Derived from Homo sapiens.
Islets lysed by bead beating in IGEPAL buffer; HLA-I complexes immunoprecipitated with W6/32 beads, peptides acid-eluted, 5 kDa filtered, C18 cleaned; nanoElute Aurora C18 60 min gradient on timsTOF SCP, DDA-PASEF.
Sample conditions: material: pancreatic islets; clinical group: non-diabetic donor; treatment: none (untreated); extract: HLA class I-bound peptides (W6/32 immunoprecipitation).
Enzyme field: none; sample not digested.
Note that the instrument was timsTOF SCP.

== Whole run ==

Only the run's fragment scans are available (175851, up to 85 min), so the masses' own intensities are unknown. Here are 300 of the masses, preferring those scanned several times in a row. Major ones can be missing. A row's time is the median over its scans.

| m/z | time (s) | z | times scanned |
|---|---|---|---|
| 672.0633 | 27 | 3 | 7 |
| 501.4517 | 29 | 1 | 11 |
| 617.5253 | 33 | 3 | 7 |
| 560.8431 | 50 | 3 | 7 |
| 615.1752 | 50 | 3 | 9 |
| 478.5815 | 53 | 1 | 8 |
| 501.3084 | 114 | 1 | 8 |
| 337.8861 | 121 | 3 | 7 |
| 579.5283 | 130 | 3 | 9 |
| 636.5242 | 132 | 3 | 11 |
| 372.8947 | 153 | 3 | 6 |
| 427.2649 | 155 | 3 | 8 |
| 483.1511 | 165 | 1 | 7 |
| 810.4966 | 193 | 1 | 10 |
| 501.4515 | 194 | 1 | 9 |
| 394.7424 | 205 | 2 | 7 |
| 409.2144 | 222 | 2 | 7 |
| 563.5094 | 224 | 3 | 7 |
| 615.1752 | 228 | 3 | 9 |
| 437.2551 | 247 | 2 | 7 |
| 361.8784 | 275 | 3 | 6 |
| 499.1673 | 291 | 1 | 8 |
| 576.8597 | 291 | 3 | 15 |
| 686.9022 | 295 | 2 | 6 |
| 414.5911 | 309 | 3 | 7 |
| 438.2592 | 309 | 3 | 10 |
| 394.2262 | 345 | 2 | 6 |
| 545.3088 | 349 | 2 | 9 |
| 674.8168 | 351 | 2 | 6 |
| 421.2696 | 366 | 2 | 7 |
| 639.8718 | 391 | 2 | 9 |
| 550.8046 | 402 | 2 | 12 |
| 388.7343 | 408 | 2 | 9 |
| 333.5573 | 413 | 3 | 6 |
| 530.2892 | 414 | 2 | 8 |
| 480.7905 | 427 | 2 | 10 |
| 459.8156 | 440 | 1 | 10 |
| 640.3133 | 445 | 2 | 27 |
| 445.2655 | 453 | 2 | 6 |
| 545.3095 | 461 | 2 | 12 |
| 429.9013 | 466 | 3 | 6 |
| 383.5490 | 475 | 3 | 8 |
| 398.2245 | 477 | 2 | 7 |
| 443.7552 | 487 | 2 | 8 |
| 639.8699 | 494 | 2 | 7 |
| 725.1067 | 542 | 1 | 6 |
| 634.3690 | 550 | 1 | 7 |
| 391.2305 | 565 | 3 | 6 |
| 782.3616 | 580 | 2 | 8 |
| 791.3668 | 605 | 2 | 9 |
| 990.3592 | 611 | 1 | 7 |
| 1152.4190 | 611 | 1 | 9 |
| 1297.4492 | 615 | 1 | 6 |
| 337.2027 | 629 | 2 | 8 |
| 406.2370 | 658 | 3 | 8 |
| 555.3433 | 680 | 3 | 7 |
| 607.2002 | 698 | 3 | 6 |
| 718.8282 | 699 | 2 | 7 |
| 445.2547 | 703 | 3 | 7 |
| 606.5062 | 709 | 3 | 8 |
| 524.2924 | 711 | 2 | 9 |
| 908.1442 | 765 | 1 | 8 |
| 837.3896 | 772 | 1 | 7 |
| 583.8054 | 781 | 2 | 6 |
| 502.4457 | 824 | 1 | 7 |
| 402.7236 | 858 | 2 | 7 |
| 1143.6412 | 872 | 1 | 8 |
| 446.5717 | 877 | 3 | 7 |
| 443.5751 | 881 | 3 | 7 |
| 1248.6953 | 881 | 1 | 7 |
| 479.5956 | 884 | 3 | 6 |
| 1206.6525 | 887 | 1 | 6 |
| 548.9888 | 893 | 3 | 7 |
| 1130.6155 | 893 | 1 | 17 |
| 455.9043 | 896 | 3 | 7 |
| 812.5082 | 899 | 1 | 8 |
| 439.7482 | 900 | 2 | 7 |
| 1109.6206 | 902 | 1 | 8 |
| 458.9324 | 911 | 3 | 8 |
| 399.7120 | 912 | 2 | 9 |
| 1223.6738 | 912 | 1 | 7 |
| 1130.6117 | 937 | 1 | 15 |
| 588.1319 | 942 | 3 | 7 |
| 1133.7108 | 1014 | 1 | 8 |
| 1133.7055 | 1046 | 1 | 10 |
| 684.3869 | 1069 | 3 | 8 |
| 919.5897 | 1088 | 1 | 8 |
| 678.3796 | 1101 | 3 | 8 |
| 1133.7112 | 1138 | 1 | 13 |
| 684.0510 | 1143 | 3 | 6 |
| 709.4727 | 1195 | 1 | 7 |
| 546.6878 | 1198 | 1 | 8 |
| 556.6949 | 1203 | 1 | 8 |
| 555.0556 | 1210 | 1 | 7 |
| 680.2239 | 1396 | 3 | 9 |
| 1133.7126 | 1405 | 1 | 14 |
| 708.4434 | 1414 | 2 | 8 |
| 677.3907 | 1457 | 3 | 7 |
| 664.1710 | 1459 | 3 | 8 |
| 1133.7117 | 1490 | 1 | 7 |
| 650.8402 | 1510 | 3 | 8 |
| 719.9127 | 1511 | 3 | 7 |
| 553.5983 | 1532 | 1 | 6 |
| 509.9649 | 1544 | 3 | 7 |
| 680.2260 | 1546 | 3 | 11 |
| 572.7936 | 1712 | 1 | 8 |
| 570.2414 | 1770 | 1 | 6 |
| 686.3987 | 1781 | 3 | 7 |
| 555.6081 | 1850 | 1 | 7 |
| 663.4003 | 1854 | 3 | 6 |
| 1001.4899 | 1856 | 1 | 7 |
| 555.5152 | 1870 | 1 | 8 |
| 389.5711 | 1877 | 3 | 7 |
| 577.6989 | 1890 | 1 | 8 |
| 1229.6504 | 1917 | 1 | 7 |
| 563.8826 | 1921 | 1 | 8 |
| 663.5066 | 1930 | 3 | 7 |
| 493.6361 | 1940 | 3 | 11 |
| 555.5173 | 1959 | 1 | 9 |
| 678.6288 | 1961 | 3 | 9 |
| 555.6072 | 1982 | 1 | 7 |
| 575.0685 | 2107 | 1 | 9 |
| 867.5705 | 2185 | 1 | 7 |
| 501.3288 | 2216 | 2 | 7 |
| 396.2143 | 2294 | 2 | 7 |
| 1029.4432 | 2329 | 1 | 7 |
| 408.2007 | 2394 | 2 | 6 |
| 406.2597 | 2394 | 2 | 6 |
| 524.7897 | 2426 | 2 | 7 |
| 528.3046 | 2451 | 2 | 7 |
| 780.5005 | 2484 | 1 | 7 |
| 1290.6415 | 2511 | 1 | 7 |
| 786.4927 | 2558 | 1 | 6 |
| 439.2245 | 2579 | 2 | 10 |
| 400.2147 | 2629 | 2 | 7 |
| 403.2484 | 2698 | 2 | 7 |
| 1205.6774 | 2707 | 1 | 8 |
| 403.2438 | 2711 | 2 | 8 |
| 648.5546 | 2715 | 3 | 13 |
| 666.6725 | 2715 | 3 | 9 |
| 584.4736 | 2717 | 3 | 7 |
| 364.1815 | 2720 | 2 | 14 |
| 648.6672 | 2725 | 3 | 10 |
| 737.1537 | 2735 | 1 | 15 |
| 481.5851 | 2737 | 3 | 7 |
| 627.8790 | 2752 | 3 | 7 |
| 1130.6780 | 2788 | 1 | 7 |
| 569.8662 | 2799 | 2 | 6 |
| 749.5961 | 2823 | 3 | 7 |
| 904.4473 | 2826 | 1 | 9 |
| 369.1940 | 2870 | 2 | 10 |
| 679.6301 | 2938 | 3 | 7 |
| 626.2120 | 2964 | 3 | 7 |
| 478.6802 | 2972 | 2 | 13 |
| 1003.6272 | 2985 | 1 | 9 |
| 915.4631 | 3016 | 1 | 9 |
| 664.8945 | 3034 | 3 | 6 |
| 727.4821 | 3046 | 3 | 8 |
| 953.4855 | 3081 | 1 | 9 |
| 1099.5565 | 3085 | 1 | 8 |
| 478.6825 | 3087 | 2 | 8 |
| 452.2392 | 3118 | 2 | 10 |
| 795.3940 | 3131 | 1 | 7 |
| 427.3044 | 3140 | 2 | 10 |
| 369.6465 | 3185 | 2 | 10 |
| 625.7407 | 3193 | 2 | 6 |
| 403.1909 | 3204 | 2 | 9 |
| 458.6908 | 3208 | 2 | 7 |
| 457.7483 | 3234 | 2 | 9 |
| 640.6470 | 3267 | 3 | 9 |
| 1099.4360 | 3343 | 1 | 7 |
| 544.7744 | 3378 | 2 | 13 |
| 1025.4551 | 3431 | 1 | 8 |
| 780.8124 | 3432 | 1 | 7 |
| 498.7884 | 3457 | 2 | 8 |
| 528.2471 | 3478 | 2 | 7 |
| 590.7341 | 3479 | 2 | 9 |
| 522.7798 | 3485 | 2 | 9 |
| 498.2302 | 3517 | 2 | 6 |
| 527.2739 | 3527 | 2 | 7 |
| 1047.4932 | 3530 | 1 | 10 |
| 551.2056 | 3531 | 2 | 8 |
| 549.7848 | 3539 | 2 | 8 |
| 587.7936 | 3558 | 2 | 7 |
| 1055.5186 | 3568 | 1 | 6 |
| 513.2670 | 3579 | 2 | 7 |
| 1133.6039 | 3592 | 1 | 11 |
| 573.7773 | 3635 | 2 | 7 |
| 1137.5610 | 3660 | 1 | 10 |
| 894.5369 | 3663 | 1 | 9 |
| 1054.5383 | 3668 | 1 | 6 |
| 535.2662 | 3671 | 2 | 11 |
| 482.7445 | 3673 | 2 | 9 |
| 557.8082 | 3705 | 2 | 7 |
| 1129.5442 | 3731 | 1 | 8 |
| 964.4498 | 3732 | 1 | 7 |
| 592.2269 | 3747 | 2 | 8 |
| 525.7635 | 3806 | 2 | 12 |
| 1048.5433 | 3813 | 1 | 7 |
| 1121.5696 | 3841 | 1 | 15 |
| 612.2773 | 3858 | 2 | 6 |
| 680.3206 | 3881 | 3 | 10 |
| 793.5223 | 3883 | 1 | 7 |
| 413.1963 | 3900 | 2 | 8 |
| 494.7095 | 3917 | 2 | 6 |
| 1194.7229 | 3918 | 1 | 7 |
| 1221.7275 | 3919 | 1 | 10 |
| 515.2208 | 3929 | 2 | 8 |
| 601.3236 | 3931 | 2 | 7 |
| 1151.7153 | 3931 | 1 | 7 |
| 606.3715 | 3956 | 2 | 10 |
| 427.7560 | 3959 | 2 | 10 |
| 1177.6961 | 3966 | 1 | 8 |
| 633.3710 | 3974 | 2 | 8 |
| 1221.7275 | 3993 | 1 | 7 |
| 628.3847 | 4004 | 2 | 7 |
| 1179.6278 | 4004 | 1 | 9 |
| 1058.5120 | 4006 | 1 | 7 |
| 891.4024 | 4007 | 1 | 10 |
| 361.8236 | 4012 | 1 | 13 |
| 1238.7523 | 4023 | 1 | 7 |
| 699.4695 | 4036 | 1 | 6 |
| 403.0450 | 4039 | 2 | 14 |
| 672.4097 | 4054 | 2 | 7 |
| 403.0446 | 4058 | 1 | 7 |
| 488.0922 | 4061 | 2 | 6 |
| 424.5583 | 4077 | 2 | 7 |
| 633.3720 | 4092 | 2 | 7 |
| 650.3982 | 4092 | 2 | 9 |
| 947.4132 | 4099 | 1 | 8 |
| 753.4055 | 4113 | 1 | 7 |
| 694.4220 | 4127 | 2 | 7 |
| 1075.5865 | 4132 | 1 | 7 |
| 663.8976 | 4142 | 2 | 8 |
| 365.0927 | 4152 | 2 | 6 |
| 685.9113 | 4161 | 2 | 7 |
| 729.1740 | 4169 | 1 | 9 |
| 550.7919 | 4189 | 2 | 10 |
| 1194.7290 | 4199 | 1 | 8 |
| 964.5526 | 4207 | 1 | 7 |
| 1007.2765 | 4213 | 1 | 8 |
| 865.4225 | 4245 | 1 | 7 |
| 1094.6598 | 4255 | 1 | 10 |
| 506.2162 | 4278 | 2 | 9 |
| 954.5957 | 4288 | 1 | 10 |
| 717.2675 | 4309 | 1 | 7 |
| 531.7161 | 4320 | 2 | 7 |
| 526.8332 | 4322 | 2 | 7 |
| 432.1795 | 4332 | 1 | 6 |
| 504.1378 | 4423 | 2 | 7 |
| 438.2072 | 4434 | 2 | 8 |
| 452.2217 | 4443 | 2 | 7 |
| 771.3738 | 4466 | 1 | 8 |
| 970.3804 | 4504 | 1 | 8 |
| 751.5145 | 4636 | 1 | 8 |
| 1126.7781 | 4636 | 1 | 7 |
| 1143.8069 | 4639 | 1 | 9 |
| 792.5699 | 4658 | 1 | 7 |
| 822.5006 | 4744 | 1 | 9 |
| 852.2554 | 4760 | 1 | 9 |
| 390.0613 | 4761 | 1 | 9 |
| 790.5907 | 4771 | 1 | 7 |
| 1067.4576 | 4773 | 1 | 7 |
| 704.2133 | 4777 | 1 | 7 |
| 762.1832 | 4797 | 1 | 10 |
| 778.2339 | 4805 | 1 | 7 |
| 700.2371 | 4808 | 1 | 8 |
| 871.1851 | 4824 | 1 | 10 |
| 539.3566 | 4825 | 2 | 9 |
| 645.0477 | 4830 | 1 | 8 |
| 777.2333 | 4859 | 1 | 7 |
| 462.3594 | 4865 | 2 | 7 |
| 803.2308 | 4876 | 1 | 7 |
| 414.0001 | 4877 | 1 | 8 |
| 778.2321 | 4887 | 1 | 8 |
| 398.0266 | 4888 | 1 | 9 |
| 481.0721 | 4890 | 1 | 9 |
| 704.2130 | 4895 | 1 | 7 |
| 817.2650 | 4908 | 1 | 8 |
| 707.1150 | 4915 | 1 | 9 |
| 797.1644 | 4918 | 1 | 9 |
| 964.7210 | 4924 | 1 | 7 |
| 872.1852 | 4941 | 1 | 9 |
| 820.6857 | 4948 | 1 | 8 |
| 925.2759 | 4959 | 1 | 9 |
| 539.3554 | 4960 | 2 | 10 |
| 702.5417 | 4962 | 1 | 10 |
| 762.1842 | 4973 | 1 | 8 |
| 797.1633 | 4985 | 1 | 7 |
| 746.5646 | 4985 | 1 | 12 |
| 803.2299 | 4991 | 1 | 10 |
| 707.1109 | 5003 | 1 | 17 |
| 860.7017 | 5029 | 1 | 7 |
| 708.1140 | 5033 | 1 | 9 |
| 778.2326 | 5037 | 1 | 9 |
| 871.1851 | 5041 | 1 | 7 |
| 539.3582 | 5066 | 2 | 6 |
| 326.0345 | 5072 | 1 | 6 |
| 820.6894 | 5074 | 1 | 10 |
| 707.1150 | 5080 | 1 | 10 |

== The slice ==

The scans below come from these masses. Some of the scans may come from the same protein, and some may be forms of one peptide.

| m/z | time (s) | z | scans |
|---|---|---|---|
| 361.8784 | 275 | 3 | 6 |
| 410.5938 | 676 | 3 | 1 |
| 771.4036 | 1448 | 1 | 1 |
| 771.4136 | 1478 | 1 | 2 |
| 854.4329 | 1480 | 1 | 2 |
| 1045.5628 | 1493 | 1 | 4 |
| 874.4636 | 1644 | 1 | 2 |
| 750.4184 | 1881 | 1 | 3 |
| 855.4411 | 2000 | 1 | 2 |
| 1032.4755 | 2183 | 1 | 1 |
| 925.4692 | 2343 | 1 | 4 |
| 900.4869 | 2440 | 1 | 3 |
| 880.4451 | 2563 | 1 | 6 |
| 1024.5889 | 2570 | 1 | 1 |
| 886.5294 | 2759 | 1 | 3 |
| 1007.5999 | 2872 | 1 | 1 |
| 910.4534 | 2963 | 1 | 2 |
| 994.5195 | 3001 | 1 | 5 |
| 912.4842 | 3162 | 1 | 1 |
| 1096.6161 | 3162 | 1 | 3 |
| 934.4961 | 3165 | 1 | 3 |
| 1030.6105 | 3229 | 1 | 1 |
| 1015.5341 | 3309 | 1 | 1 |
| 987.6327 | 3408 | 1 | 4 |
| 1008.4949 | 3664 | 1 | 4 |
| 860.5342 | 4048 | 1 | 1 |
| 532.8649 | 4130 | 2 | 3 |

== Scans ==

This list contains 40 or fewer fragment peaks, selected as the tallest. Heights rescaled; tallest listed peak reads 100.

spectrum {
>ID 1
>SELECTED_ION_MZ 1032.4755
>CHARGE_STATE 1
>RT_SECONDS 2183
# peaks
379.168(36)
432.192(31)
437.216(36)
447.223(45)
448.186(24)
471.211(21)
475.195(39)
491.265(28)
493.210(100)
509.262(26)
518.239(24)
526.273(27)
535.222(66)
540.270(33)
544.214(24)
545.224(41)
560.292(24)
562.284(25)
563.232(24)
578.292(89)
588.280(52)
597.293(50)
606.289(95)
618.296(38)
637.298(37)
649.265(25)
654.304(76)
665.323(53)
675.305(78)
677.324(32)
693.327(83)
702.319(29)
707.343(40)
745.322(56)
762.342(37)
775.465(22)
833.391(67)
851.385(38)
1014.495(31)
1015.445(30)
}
Fragment annotation: 540.270 y5; 597.293 y6 +G; 654.304 y7 +G; 379.168 b4; 493.210 b6 +GG; 606.289 b7 +L; 693.327 b8 +S; 851.385 b10 +SA; 707.343 y8-H2O; 475.195 b6-H2O; 588.280 b7-H2O; 675.305 b8-H2O; 762.342 b9-H2O; 833.391 b10-H2O; 578.292 a7; 665.323 a8; 1015.445 precursor-NH3
Peptide candidates: {"SGYAGGLSSAY": "99%"}

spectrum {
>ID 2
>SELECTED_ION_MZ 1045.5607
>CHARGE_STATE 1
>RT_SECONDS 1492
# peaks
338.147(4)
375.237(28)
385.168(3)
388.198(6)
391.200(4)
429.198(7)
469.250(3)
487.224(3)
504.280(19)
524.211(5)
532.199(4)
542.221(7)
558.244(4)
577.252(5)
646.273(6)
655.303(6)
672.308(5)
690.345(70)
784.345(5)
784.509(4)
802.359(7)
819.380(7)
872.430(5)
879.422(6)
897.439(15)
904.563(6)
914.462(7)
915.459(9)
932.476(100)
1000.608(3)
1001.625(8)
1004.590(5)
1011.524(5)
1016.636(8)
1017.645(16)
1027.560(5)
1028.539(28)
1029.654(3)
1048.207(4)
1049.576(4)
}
Fragment annotation: 375.237 y3 +SRL; 504.280 y4 +E; 690.345 y6 +GE; 932.476 y8 +LE; 914.462 b8; 802.359 y7-NH3; 897.439 b8-NH3; 1028.539 precursor-NH3; 429.198 int LEGE
Peptide candidates: {"LLEGEESRL": "50%", "LLEGEESRI": "50%"}

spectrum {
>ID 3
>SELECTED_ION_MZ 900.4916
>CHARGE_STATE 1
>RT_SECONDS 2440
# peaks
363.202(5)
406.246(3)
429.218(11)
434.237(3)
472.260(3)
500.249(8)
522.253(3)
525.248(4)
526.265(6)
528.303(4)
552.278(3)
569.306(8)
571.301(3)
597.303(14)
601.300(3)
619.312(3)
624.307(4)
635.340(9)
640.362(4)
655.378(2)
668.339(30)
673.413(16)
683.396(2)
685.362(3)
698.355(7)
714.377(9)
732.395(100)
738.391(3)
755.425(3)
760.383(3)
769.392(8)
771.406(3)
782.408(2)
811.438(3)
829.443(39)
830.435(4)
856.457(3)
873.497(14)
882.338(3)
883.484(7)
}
Fragment annotation: 635.340 y6; 732.395 y7 +P; 829.443 y8 +P; 363.202 b4; 434.237 b5 +A; 597.303 b6 +Y; 668.339 b7 +A; 769.392 b8 +T; 714.377 y7-H2O; 811.438 y8-H2O; 406.246 a5; 569.306 a6; 429.218 int PPAY; 500.249 int PPAYA; 526.265 int PPPAY; 601.300 int PPAYAT; 830.435 y8 M+1
Peptide candidates: {"APPPAYATL": "99%"}

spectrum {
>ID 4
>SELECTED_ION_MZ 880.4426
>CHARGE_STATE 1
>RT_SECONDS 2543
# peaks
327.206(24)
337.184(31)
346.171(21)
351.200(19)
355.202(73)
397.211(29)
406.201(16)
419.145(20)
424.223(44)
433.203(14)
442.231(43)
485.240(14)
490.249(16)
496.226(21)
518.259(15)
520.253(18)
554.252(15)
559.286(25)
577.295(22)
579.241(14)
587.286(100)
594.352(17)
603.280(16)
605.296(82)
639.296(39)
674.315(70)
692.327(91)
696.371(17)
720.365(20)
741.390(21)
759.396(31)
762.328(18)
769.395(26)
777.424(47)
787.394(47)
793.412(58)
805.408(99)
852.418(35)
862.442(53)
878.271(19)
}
Fragment annotation: 793.412 y8; 355.202 b4; 442.231 b5 +S; 605.296 b6 +Y; 692.327 b7 +S; 805.408 b8 +L; 424.223 b5-H2O; 587.286 b6-H2O; 674.315 b7-H2O; 787.394 b8-H2O; 327.206 a4; 577.295 a6; 777.424 a8; 862.442 precursor-H2O; 518.259 int PGLSY
Peptide candidates: {"SPGLSYSLG": "99%"}

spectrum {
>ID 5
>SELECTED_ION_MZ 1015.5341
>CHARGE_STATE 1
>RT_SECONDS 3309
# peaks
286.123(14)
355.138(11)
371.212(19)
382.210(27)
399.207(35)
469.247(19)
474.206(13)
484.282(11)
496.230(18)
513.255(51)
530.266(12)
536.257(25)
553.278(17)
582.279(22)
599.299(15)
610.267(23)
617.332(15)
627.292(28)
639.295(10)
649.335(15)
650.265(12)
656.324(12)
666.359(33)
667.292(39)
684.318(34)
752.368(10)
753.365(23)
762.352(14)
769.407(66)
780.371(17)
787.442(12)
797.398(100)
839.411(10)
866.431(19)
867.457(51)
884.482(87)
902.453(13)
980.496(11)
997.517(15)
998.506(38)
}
Fragment annotation: 617.332 y6; 787.442 y8 +GI; 884.482 y9 +P; 286.123 b3 +MPG; 399.207 b4 +I; 513.255 b5 +N; 627.292 b6 +N; 684.318 b7 +G; 797.398 b8 +L; 769.407 y8-H2O; 867.457 y9-NH3; 496.230 b5-NH3; 610.267 b6-NH3; 667.292 b7-NH3; 780.371 b8-NH3; 866.431 b9-H2O; 371.212 a4; 599.299 a6; 656.324 a7; 997.517 precursor-H2O; 998.506 precursor-NH3; 382.210 int PGIN; 553.278 int PGINNG
Peptide candidates: {"MPGINNGLSL": "99%"}

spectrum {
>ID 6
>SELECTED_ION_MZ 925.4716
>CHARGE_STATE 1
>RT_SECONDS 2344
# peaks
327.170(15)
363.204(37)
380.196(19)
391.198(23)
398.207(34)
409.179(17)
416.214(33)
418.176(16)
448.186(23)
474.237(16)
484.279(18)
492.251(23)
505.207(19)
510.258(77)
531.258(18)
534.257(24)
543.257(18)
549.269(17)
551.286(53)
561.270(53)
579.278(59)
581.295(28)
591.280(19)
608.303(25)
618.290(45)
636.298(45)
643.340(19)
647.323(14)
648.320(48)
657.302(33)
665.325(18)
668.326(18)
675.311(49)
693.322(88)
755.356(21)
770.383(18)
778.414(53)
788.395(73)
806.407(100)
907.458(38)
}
Fragment annotation: 510.258 y5; 581.295 y6 +A; 668.326 y7 +S; 755.356 y8 +S; 416.214 b5; 579.278 b6 +Y; 636.298 b7 +G; 693.322 b8 +G; 806.407 b9 +L; 492.251 y5-H2O; 398.207 b5-H2O; 561.270 b6-H2O; 618.290 b7-H2O; 675.311 b8-H2O; 788.395 b9-H2O; 551.286 a6; 608.303 a7; 665.325 a8; 778.414 a9; 907.458 precursor-H2O; 391.198 int YGGL; 409.179 int SSAY
Peptide candidates: {"GLSSAYGGLT": "99%"}

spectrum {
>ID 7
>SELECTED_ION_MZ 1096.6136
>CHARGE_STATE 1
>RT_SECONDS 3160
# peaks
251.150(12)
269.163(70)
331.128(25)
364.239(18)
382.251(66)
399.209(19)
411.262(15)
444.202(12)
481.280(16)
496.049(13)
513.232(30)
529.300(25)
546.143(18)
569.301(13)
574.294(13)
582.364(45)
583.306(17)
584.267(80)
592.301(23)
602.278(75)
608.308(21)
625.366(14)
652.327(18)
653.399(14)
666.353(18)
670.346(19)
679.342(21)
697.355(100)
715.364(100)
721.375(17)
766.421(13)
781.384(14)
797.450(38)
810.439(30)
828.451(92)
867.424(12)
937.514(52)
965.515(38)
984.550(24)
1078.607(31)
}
Fragment annotation: 269.163 y2 +HL; 382.251 y3 +L; 582.364 y5 +SL; 653.399 y6 +A; 797.450 y8 +SG; 444.202 b5; 602.278 b7 +AS; 715.364 b8 +L; 828.451 b9 +L; 965.515 b10 +H; 251.150 y2-H2O; 364.239 y3-H2O; 584.267 b7-H2O; 697.355 b8-H2O; 810.439 b9-H2O; 574.294 a7; 937.514 a10; 1078.607 precursor-H2O; 331.128 int DSGA
Peptide candidates: {"ALDSGASLLHL": "99%"}

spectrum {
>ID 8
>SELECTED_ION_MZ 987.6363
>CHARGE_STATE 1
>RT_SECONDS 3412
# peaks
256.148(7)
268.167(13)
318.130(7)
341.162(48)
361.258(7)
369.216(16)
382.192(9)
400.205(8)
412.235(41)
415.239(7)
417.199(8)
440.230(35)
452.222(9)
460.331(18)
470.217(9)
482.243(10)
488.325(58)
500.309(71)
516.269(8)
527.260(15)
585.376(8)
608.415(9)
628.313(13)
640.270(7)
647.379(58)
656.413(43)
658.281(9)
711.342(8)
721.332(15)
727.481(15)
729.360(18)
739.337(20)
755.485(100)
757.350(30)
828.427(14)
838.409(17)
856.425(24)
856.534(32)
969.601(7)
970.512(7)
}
Fragment annotation: 500.309 y5; 647.379 y6 +F; 488.325 b4; 585.376 b5 +P; 656.413 b6 +A; 755.485 b7 +V; 856.534 b8 +T; 460.331 a4; 727.481 a7; 268.167 int PAV; 369.216 int PAVT; 415.239 int VFPA
Peptide candidates: {"KLVFPAVTI": "99%"}

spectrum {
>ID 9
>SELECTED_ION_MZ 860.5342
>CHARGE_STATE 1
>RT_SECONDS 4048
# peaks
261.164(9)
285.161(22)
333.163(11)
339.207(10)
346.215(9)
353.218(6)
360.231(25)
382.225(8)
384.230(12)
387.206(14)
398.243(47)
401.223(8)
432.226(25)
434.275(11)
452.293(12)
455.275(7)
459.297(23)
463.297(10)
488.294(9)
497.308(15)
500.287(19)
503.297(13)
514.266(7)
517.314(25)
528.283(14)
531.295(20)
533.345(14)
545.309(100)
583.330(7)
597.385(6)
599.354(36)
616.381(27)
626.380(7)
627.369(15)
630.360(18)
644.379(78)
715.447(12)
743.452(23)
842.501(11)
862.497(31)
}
Fragment annotation: 463.297 y4; 285.161 b3 +GQV; 398.243 b4 +L; 545.309 b5 +F; 644.379 b6 +V; 743.452 b7 +V; 528.283 b5-NH3; 626.380 b6-H2O; 627.369 b6-NH3; 517.314 a5; 616.381 a6; 715.447 a7; 842.501 precursor-H2O; 261.164 int LF; 346.215 int FVV; 360.231 int VLF; 459.297 int VLFV; 488.294 int QVLF
Peptide candidates: {"GQVLFVVV": "98%"}

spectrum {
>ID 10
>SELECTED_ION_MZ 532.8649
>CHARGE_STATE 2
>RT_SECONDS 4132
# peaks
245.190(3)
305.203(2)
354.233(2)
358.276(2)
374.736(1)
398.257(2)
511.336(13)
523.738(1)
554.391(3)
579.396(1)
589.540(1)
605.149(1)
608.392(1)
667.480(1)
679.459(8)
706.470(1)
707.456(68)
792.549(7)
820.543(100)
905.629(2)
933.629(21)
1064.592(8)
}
Fragment annotation: 245.190 y2 +LL; 358.276 y3 +L; 554.391 y5 +PV; 667.480 y6 +L; 398.257 b3 +RQL; 511.336 b4 +L; 608.392 b5 +P; 707.456 b6 +V; 354.233 b6 2+; 820.543 b7 +L; 933.629 b8 +L; 679.459 a6; 792.549 a7; 905.629 a8
Peptide candidates: {"RQLLPVLLL": "95%"}

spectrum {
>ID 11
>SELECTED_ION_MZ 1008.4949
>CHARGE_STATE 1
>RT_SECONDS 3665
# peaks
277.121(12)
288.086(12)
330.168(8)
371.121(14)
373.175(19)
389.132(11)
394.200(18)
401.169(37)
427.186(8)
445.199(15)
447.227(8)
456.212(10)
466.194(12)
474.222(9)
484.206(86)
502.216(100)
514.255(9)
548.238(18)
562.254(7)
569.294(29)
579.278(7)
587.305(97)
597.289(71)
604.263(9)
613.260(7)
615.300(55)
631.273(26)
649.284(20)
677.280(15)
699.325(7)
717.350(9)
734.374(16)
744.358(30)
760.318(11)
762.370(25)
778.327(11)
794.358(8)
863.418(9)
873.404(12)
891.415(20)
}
Fragment annotation: 394.200 y3 +FEV; 794.358 y7; 330.168 b3 +TID; 445.199 b4 +D; 502.216 b5 +G; 615.300 b6 +I; 762.370 b7 +F; 891.415 b8 +E; 427.186 b4-H2O; 484.206 b5-H2O; 597.289 b6-H2O; 744.358 b7-H2O; 873.404 b8-H2O; 474.222 a5; 587.305 a6; 734.374 a7; 863.418 a8; 277.121 int FE; 288.086 int DDG; 401.169 int IDDG; 447.227 int GIFE
Peptide candidates: {"TIDDGIFEV": "99%"}

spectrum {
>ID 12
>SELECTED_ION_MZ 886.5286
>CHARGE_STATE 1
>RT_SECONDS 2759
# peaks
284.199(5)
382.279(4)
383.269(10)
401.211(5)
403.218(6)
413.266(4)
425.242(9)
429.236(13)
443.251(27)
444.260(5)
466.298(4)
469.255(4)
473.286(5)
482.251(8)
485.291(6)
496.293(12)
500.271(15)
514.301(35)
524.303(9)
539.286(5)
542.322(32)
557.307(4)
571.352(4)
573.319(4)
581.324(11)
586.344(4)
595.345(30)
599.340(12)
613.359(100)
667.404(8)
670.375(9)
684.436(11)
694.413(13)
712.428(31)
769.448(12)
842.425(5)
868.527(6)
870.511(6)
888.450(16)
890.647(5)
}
Fragment annotation: 443.251 b4; 542.322 b5 +V; 613.359 b6 +A; 712.428 b7 +V; 769.448 b8 +G; 425.242 b4-H2O; 595.345 b6-H2O; 694.413 b7-H2O; 684.436 a7; 868.527 precursor-H2O; 401.211 int TEVA; 429.236 int VTEV; 444.260 b4 M+1
Peptide candidates: {"IVTEVAVGV": "99%"}

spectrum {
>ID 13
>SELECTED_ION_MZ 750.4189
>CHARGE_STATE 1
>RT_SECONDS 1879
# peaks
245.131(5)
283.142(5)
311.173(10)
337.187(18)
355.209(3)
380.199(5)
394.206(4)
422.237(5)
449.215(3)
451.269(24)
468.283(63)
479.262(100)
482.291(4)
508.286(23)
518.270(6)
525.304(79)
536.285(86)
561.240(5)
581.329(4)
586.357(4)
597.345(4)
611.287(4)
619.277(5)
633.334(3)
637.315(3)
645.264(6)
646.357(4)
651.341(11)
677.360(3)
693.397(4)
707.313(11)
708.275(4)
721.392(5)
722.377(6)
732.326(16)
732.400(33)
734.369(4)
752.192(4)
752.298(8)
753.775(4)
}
Fragment annotation: 468.283 y5; 525.304 y6 +G; 693.397 y8 +PA; 283.142 b4; 380.199 b5 +P; 479.262 b6 +V; 536.285 b7 +G; 633.334 b8 +P; 518.270 b7-H2O; 451.269 a6; 508.286 a7; 732.400 precursor-H2O; 311.173 int GPVG; 422.237 int PAGPV
Peptide candidates: {"GPAGPVGPV": "99%"}

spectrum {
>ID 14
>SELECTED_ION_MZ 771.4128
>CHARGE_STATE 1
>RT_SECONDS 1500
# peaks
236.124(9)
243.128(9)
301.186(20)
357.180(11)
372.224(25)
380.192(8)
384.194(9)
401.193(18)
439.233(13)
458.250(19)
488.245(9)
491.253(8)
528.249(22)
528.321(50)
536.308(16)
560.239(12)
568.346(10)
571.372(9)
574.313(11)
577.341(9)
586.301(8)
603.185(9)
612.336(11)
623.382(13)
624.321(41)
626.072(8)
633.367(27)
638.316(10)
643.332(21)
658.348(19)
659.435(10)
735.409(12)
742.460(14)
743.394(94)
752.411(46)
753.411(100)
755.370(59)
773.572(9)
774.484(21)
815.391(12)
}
Fragment annotation: 301.186 y3 +GPK; 372.224 y4 +A; 528.321 y6 +GV; 643.332 y7 +D; 528.249 b7; 753.411 precursor-H2O
Peptide candidates: {"GADGVAGPK": "95%"}

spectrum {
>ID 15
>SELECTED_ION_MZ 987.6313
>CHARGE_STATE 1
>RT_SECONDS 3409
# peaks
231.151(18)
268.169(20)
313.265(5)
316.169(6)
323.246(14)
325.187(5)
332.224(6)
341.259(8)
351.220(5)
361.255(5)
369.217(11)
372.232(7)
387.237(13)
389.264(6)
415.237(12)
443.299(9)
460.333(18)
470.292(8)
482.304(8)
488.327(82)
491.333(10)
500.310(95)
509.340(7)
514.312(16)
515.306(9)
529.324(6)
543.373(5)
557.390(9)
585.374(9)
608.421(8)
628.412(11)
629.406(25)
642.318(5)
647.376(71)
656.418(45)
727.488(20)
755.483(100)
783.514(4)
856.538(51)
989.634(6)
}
The same precursor as scan 8 and at about the same time. The peaks in common include that scan's b4, b5, b6, b7, b8, y5 and y6.
Fragment annotation: 332.224 y3 +VTI; 500.310 y5 +PA; 647.376 y6 +F; 341.259 b3 +KLV; 488.327 b4 +F; 585.374 b5 +P; 656.418 b6 +A; 755.483 b7 +V; 856.538 b8 +T; 482.304 y5-H2O; 313.265 a3; 460.333 a4; 557.390 a5; 727.488 a7; 268.169 int PAV; 316.169 int FPA; 369.217 int PAVT; 415.237 int VFPA
Peptide candidates: {"KLVFPAVTI": "99%"}

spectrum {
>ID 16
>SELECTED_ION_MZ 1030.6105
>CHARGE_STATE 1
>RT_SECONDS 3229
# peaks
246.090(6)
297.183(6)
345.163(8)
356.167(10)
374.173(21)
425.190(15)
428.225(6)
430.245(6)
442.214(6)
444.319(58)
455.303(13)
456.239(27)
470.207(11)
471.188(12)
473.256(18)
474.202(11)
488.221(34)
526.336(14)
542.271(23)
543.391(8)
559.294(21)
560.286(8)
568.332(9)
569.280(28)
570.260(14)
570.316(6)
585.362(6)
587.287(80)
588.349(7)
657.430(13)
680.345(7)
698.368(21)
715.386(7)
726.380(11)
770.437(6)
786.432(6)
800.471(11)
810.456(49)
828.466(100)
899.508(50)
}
Fragment annotation: 444.319 y4; 543.391 y5 +V; 657.430 y6 +N; 374.173 b3 +ELM; 488.221 b4 +N; 587.287 b5 +V; 715.386 b6 +K; 828.466 b7 +L; 899.508 b8 +A; 470.207 b4-H2O; 471.188 b4-NH3; 569.280 b5-H2O; 570.260 b5-NH3; 698.368 b6-NH3; 810.456 b7-H2O; 559.294 a5; 800.471 a7; 246.090 int MN; 345.163 int MNV; 455.303 int NVKL; 473.256 int MNVK
Peptide candidates: {"ELMNVKLAL": "99%"}

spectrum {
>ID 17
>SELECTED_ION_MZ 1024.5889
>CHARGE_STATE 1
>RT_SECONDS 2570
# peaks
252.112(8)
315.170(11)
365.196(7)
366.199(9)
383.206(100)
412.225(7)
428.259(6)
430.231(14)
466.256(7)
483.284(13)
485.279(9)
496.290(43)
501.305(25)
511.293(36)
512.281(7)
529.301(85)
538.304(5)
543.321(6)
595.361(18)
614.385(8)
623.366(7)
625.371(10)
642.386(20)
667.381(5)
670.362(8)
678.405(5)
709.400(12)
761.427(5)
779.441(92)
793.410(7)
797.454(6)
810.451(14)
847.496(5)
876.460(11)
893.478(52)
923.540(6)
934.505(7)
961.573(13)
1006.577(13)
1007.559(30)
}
Fragment annotation: 383.206 y3 +HNL; 496.290 y4 +I; 595.361 y5 +V; 709.400 y6 +N; 810.451 y7 +T; 923.540 y8 +L; 430.231 b4; 529.301 b5 +V; 642.386 b6 +I; 779.441 b7 +H; 893.478 b8 +N; 365.196 y3-H2O; 412.225 b4-H2O; 511.293 b5-H2O; 512.281 b5-NH3; 761.427 b7-H2O; 876.460 b8-NH3; 501.305 a5; 614.385 a6; 1006.577 precursor-H2O; 1007.559 precursor-NH3; 252.112 int HN; 315.170 int TNV; 428.259 int LTNV
Peptide candidates: {"TLTNVIHNL": "99%"}

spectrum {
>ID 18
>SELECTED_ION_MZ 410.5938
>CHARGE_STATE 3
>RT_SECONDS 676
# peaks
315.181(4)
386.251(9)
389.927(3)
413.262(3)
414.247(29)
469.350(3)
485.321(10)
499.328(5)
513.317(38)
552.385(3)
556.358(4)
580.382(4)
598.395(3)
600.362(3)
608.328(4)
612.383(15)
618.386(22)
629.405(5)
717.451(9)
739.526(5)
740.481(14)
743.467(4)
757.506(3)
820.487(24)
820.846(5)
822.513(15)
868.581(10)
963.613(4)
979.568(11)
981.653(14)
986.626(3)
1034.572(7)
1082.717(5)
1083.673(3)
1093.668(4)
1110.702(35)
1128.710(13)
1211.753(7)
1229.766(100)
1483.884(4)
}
Fragment annotation: 618.386 y5; 717.451 y6 +V; 986.626 y9 +AVV; 315.181 b3 +SRA; 414.247 b4 +V; 513.317 b5 +V; 612.383 b6 +V; 740.481 b7 +K; 868.581 b8 +K; 981.653 b9 +I; 1110.702 b10 +E; 1093.668 b10-NH3; 386.251 a4; 485.321 a5; 1082.717 a10; 1229.766 precursor; 469.350 int VKKI; 499.328 int KKIE
Peptide candidates: {"SRAVVVKKIET": "99%"}

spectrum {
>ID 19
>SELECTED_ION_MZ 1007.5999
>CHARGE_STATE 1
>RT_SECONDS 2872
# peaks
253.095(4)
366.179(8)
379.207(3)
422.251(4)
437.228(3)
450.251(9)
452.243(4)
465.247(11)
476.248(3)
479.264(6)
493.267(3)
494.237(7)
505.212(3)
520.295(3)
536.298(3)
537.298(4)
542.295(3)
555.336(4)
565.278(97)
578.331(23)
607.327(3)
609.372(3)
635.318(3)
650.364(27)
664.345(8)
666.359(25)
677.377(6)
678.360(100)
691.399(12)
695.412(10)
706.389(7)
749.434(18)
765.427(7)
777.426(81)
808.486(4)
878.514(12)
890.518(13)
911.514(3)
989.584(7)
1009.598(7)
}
Fragment annotation: 695.412 y6; 808.486 y7 +I; 450.251 b4; 565.278 b5 +D; 678.360 b6 +L; 777.426 b7 +V; 890.518 b8 +L; 422.251 a4; 650.364 a6; 749.434 a7; 989.584 precursor-H2O; 253.095 int HD; 366.179 int IHD; 379.207 int QIH; 465.247 int HDLV; 479.264 int IHDL; 494.237 int QIHD
Peptide candidates: {"AQIHDLVLV": "99%"}

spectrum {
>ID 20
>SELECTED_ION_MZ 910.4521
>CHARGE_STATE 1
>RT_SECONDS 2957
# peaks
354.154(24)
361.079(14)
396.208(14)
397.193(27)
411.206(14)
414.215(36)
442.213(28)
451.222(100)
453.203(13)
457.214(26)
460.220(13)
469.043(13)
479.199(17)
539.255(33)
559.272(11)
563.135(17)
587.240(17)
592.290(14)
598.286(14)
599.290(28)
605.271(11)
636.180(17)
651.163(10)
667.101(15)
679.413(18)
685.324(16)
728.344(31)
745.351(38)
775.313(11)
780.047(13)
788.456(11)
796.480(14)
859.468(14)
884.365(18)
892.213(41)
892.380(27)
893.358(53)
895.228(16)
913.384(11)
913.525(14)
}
Fragment annotation: 451.222 y4; 598.286 y5 +F; 685.324 y6 +S; 460.220 b5; 745.351 b8 +PST; 442.213 b5-H2O; 539.255 b6-H2O
Peptide candidates: {"GPASFPSTF": "90%"}

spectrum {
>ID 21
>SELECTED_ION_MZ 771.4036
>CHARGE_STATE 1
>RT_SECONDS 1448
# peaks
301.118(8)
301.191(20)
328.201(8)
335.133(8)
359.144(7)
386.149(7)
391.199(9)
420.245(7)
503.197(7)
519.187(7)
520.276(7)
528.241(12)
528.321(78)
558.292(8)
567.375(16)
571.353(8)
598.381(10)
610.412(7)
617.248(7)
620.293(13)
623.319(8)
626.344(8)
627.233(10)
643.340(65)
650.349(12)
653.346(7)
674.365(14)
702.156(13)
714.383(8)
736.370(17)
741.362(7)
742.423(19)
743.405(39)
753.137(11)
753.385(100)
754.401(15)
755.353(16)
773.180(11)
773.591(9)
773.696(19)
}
The same precursor as scan 14. Recurring here: that scan's b7, y3, y6 and y7.
Fragment annotation: 301.191 y3 +GPK; 528.321 y6 +GVA; 643.340 y7 +D; 714.383 y8 +A; 301.118 b4; 528.241 b7 +VAG; 753.385 precursor-H2O; 754.401 precursor-H2O M+1
Peptide candidates: {"GADGVAGPK": "99%"}

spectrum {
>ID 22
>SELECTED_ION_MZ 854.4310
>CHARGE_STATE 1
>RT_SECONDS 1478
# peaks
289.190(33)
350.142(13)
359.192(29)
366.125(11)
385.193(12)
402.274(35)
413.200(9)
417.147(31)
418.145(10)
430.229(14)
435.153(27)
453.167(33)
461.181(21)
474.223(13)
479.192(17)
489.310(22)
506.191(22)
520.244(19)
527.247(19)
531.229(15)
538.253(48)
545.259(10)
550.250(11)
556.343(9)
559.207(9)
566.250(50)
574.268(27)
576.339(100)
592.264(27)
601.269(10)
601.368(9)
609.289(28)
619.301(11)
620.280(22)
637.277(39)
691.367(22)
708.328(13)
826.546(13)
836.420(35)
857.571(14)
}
Fragment annotation: 289.190 y3 +AAK; 402.274 y4 +L; 489.310 y5 +S; 576.339 y6 +S; 691.367 y7 +D; 366.125 b3 +YDS; 453.167 b4 +S; 566.250 b5 +L; 637.277 b6 +A; 708.328 b7 +A; 435.153 b4-H2O; 538.253 a5; 609.289 a6; 836.420 precursor-H2O; 359.192 int SSLA
Peptide candidates: {"YDSSLAAK": "99%"}

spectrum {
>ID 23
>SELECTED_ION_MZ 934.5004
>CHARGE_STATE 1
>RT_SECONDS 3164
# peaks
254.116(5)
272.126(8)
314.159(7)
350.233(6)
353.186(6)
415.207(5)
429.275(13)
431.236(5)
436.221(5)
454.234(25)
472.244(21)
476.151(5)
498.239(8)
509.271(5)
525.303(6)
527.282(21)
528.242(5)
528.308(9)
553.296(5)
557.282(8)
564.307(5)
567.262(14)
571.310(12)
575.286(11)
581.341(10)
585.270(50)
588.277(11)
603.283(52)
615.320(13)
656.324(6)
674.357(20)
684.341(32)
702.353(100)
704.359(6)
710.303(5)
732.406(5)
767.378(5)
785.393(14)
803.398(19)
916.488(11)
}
Fragment annotation: 564.307 y5; 272.126 b3 +SPS; 472.244 b5 +VT; 603.283 b6 +M; 702.353 b7 +V; 803.398 b8 +T; 732.406 y7-H2O; 353.186 b4-H2O; 454.234 b5-H2O; 585.270 b6-H2O; 684.341 b7-H2O; 785.393 b8-H2O; 575.286 a6; 674.357 a7; 916.488 precursor-H2O; 431.236 int VTMV; 615.320 int PSVTMV
Peptide candidates: {"SPSVTMVTL": "98%"}

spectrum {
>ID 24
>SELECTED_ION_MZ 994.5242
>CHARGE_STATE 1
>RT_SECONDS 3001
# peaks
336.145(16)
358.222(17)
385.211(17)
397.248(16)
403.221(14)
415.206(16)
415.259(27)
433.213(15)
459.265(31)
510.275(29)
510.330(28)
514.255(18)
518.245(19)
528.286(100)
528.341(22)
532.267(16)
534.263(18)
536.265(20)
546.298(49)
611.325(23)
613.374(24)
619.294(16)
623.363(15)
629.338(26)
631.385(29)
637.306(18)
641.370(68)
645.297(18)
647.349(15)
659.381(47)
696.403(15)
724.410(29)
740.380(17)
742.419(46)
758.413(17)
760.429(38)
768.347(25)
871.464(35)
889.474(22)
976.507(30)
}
Fragment annotation: 336.145 y3 +TES; 637.306 y6 +TSL; 768.347 y7 +M; 459.265 b4; 546.298 b5 +S; 659.381 b6 +L; 760.429 b7 +T; 889.474 b8 +E; 518.245 y5-H2O; 619.294 y6-H2O; 528.286 b5-H2O; 641.370 b6-H2O; 742.419 b7-H2O; 871.464 b8-H2O; 631.385 a6; 976.507 precursor-H2O; 403.221 int TSLT; 433.213 int LMTS
Peptide candidates: {"LLMTSLTES": "99%"}

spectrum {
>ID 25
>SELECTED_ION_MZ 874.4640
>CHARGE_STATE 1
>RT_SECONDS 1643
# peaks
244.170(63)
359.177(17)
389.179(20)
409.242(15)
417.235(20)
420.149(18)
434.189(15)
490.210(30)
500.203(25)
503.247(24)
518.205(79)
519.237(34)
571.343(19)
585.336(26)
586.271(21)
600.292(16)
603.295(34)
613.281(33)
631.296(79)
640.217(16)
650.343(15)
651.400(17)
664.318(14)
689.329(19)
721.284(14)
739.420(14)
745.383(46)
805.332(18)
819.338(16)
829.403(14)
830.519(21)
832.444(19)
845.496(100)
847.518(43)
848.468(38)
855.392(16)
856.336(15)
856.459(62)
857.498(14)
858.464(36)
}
Fragment annotation: 244.170 y2 +PK; 571.343 y5 +DVL; 745.383 y7 +SS; 518.205 b5; 631.296 b6 +L; 500.203 b5-H2O; 613.281 b6-H2O; 490.210 a5; 603.295 a6; 856.459 precursor-H2O
Peptide candidates: {"ESSDVLPK": "99%"}

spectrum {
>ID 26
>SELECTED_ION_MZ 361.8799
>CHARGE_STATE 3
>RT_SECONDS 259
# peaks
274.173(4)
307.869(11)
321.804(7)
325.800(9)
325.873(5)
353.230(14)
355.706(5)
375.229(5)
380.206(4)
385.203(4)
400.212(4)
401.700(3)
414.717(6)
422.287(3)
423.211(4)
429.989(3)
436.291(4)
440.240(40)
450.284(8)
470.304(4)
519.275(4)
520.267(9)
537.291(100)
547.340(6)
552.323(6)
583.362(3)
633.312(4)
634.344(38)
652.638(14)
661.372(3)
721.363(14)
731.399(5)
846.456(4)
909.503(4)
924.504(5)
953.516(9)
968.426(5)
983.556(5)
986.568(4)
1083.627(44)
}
Fragment annotation: 440.240 y4; 537.291 y5 +P; 634.344 y6 +P; 731.399 y7 +P; 353.230 b3 +RVP; 450.284 b4 +P; 547.340 b5 +P; 274.173 b5 2+; 909.503 b9; 423.211 y4-NH3; 520.267 y5-NH3; 422.287 a4; 1083.627 precursor
Peptide candidates: {"RVPPPPHGAR": "99%"}

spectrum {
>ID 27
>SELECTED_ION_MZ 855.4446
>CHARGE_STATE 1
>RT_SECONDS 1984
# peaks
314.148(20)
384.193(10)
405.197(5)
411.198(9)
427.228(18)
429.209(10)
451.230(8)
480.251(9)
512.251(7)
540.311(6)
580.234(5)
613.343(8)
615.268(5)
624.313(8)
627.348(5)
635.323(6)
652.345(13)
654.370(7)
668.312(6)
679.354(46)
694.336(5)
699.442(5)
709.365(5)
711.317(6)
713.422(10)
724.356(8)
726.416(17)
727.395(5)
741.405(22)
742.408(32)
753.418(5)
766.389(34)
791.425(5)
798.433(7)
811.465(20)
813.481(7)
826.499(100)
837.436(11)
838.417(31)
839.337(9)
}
Fragment annotation: 314.148 y3 +HSA; 427.228 y4 +L; 540.311 y5 +I; 627.348 y6 +S; 741.405 y7 +N; 429.209 b5; 679.354 b7 +LH; 766.389 b8 +S; 724.356 y7-NH3; 411.198 b5-H2O; 837.436 precursor-H2O; 838.417 precursor-NH3
Peptide candidates: {"GGNSILHSA": "99%"}

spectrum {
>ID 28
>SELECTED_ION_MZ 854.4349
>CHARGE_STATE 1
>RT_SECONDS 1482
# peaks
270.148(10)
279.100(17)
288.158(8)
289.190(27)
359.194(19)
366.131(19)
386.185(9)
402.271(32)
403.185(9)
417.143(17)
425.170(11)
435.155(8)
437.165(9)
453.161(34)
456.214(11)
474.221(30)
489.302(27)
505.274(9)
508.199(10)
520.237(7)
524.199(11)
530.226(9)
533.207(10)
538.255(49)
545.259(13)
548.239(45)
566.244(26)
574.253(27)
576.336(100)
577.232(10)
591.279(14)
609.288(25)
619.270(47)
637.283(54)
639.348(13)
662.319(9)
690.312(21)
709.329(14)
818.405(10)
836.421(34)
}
Same precursor as scan 22 and at about the same time. The peaks in common include that scan's b3, b4, b5, b6, y3, y4, y5 and y6.
Fragment annotation: 289.190 y3 +AAK; 402.271 y4 +L; 489.302 y5 +S; 576.336 y6 +S; 279.100 b2 +YD; 366.131 b3 +S; 453.161 b4 +S; 566.244 b5 +L; 637.283 b6 +A; 435.155 b4-H2O; 548.239 b5-H2O; 619.270 b6-H2O; 690.312 b7-H2O; 425.170 a4; 538.255 a5; 609.288 a6; 836.421 precursor-H2O; 270.148 int SSL-H2O; 288.158 int SSL; 359.194 int SSLA; 403.185 int DSSL
Peptide candidates: {"YDSSLAAK": "99%"}

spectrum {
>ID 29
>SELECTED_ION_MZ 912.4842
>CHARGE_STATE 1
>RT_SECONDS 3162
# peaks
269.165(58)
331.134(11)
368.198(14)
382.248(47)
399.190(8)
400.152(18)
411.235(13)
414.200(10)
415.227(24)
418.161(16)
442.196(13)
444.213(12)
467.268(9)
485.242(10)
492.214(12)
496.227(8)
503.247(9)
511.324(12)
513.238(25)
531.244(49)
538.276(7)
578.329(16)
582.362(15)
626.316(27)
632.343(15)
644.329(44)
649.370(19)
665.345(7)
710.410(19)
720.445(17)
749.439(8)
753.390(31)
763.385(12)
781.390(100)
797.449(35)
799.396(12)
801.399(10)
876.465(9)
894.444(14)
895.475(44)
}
Compared with scan 7, the neutral mass is about 184.13 Da lighter. Recurring here: scan 7's y2, y3, y5 and y8. Moved by the same mass: that scan's b8 to 531.244 (b6 here), b9 to 644.329 (b7 here), b10 to 781.390 (b8 here).
Fragment annotation: 269.165 y2 +HL; 382.248 y3 +L; 582.362 y5 +SL; 710.410 y7 +GA; 797.449 y8 +S; 331.134 b4; 418.161 b5 +S; 531.244 b6 +L; 644.329 b7 +L; 781.390 b8 +H; 400.152 b5-H2O; 513.238 b6-H2O; 626.316 b7-H2O; 763.385 b8-H2O; 503.247 a6; 753.390 a8; 895.475 precursor-NH3
Peptide candidates: {"DSGASLLHL": "99%"}

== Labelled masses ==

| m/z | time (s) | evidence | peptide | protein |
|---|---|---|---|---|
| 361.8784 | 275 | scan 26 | RVPPPPHGAR | SCNN1A |
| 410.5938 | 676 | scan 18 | SRAVVVKKIET | KRT8 (or a close relative) |
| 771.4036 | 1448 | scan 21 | GADGVAGPK | COL1A1 |
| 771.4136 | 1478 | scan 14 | GADGVAGPK | COL1A1 |
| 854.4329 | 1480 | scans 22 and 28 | YDSSLAAK | ACOX3 |
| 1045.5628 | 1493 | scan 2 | LLEGEESRL (I or L uncertain) | KRT8 (or a close relative) |
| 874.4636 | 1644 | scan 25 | ESSDVLPK | KRT8 (or a close relative) |
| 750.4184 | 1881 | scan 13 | GPAGPVGPV | COL1A1 |
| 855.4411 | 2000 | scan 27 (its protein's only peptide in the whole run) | GGNSILHSA | STXBP6 (rests on one peptide) |
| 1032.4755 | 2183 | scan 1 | SGYAGGLSSAY | KRT8 (or a close relative) |
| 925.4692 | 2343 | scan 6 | GLSSAYGGLT | KRT8 (or a close relative) |
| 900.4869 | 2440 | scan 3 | APPPAYATL | SCNN1A |
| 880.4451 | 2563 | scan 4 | SPGLSYSLG | KRT8 (or a close relative) |
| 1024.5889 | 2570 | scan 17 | TLTNVIHNL | ORMDL2 |
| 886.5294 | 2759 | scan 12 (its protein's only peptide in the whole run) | IVTEVAVGV | PTBP2 (rests on one peptide) |
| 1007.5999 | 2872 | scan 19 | AQIHDLVLV | HSPA1A |
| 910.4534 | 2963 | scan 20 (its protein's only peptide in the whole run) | GPASFPSTF | HGS (rests on one peptide) |
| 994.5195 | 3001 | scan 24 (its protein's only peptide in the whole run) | LLMTSLTES | LRRN1 (rests on one peptide) |
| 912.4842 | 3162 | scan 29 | DSGASLLHL | RIPK4 |
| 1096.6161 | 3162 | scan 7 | ALDSGASLLHL | RIPK4 |
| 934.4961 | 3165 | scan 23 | SPSVTMVTL | SCNN1A |
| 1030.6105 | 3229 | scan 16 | ELMNVKLAL | KRT8 (or a close relative) |
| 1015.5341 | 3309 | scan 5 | MPGINNGLSL | SCNN1A |
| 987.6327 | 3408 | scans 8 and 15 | KLVFPAVTI | SCNN1A |
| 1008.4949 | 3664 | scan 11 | TIDDGIFEV | HSPA1A (or a close relative) |
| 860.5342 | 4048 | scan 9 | GQVLFVVV | PDIA2 |
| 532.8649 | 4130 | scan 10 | RQLLPVLLL | PDIA2 |

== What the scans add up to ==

- Scans 1, 2, 4, 6, 16, 18 and 25: 7 peptides of Keratin, type II cytoskeletal 8 (KRT8, P05787). These scans cover residues 376-384, 394-402, 417-440, 458-468 and 476-483 of its 483 residues. 2 of the peptides could also come from a close relative.
- Scans 3, 5, 8, 15, 23 and 26: 5 peptides of Epithelial sodium channel subunit alpha (SCNN1A, P37088). These scans cover residues 124-132, 192-201, 321-330, 539-547 and 639-647 of its 669 residues.
- Scans 7 and 29: 2 peptides of Receptor-interacting serine/threonine-protein kinase 4 (RIPK4, P57078). These scans cover residues 482-492 of its 832 residues.
- Scans 9 and 10: 2 peptides of Protein disulfide-isomerase A2 (PDIA2, Q13087). These scans cover residues 3-11 and 306-313 of its 525 residues.
- Scans 11 and 19: 2 peptides of Heat shock 70 kDa protein 1A (HSPA1A, P0DMV8). These scans cover residues 211-219 and 329-337 of its 641 residues. 1 of the peptides could also come from a close relative.
- Scans 13, 14 and 21: 2 peptides of Collagen alpha-1(I) chain (COL1A1, P02452). These scans cover residues 497-505 and 1073-1081 of its 1464 residues.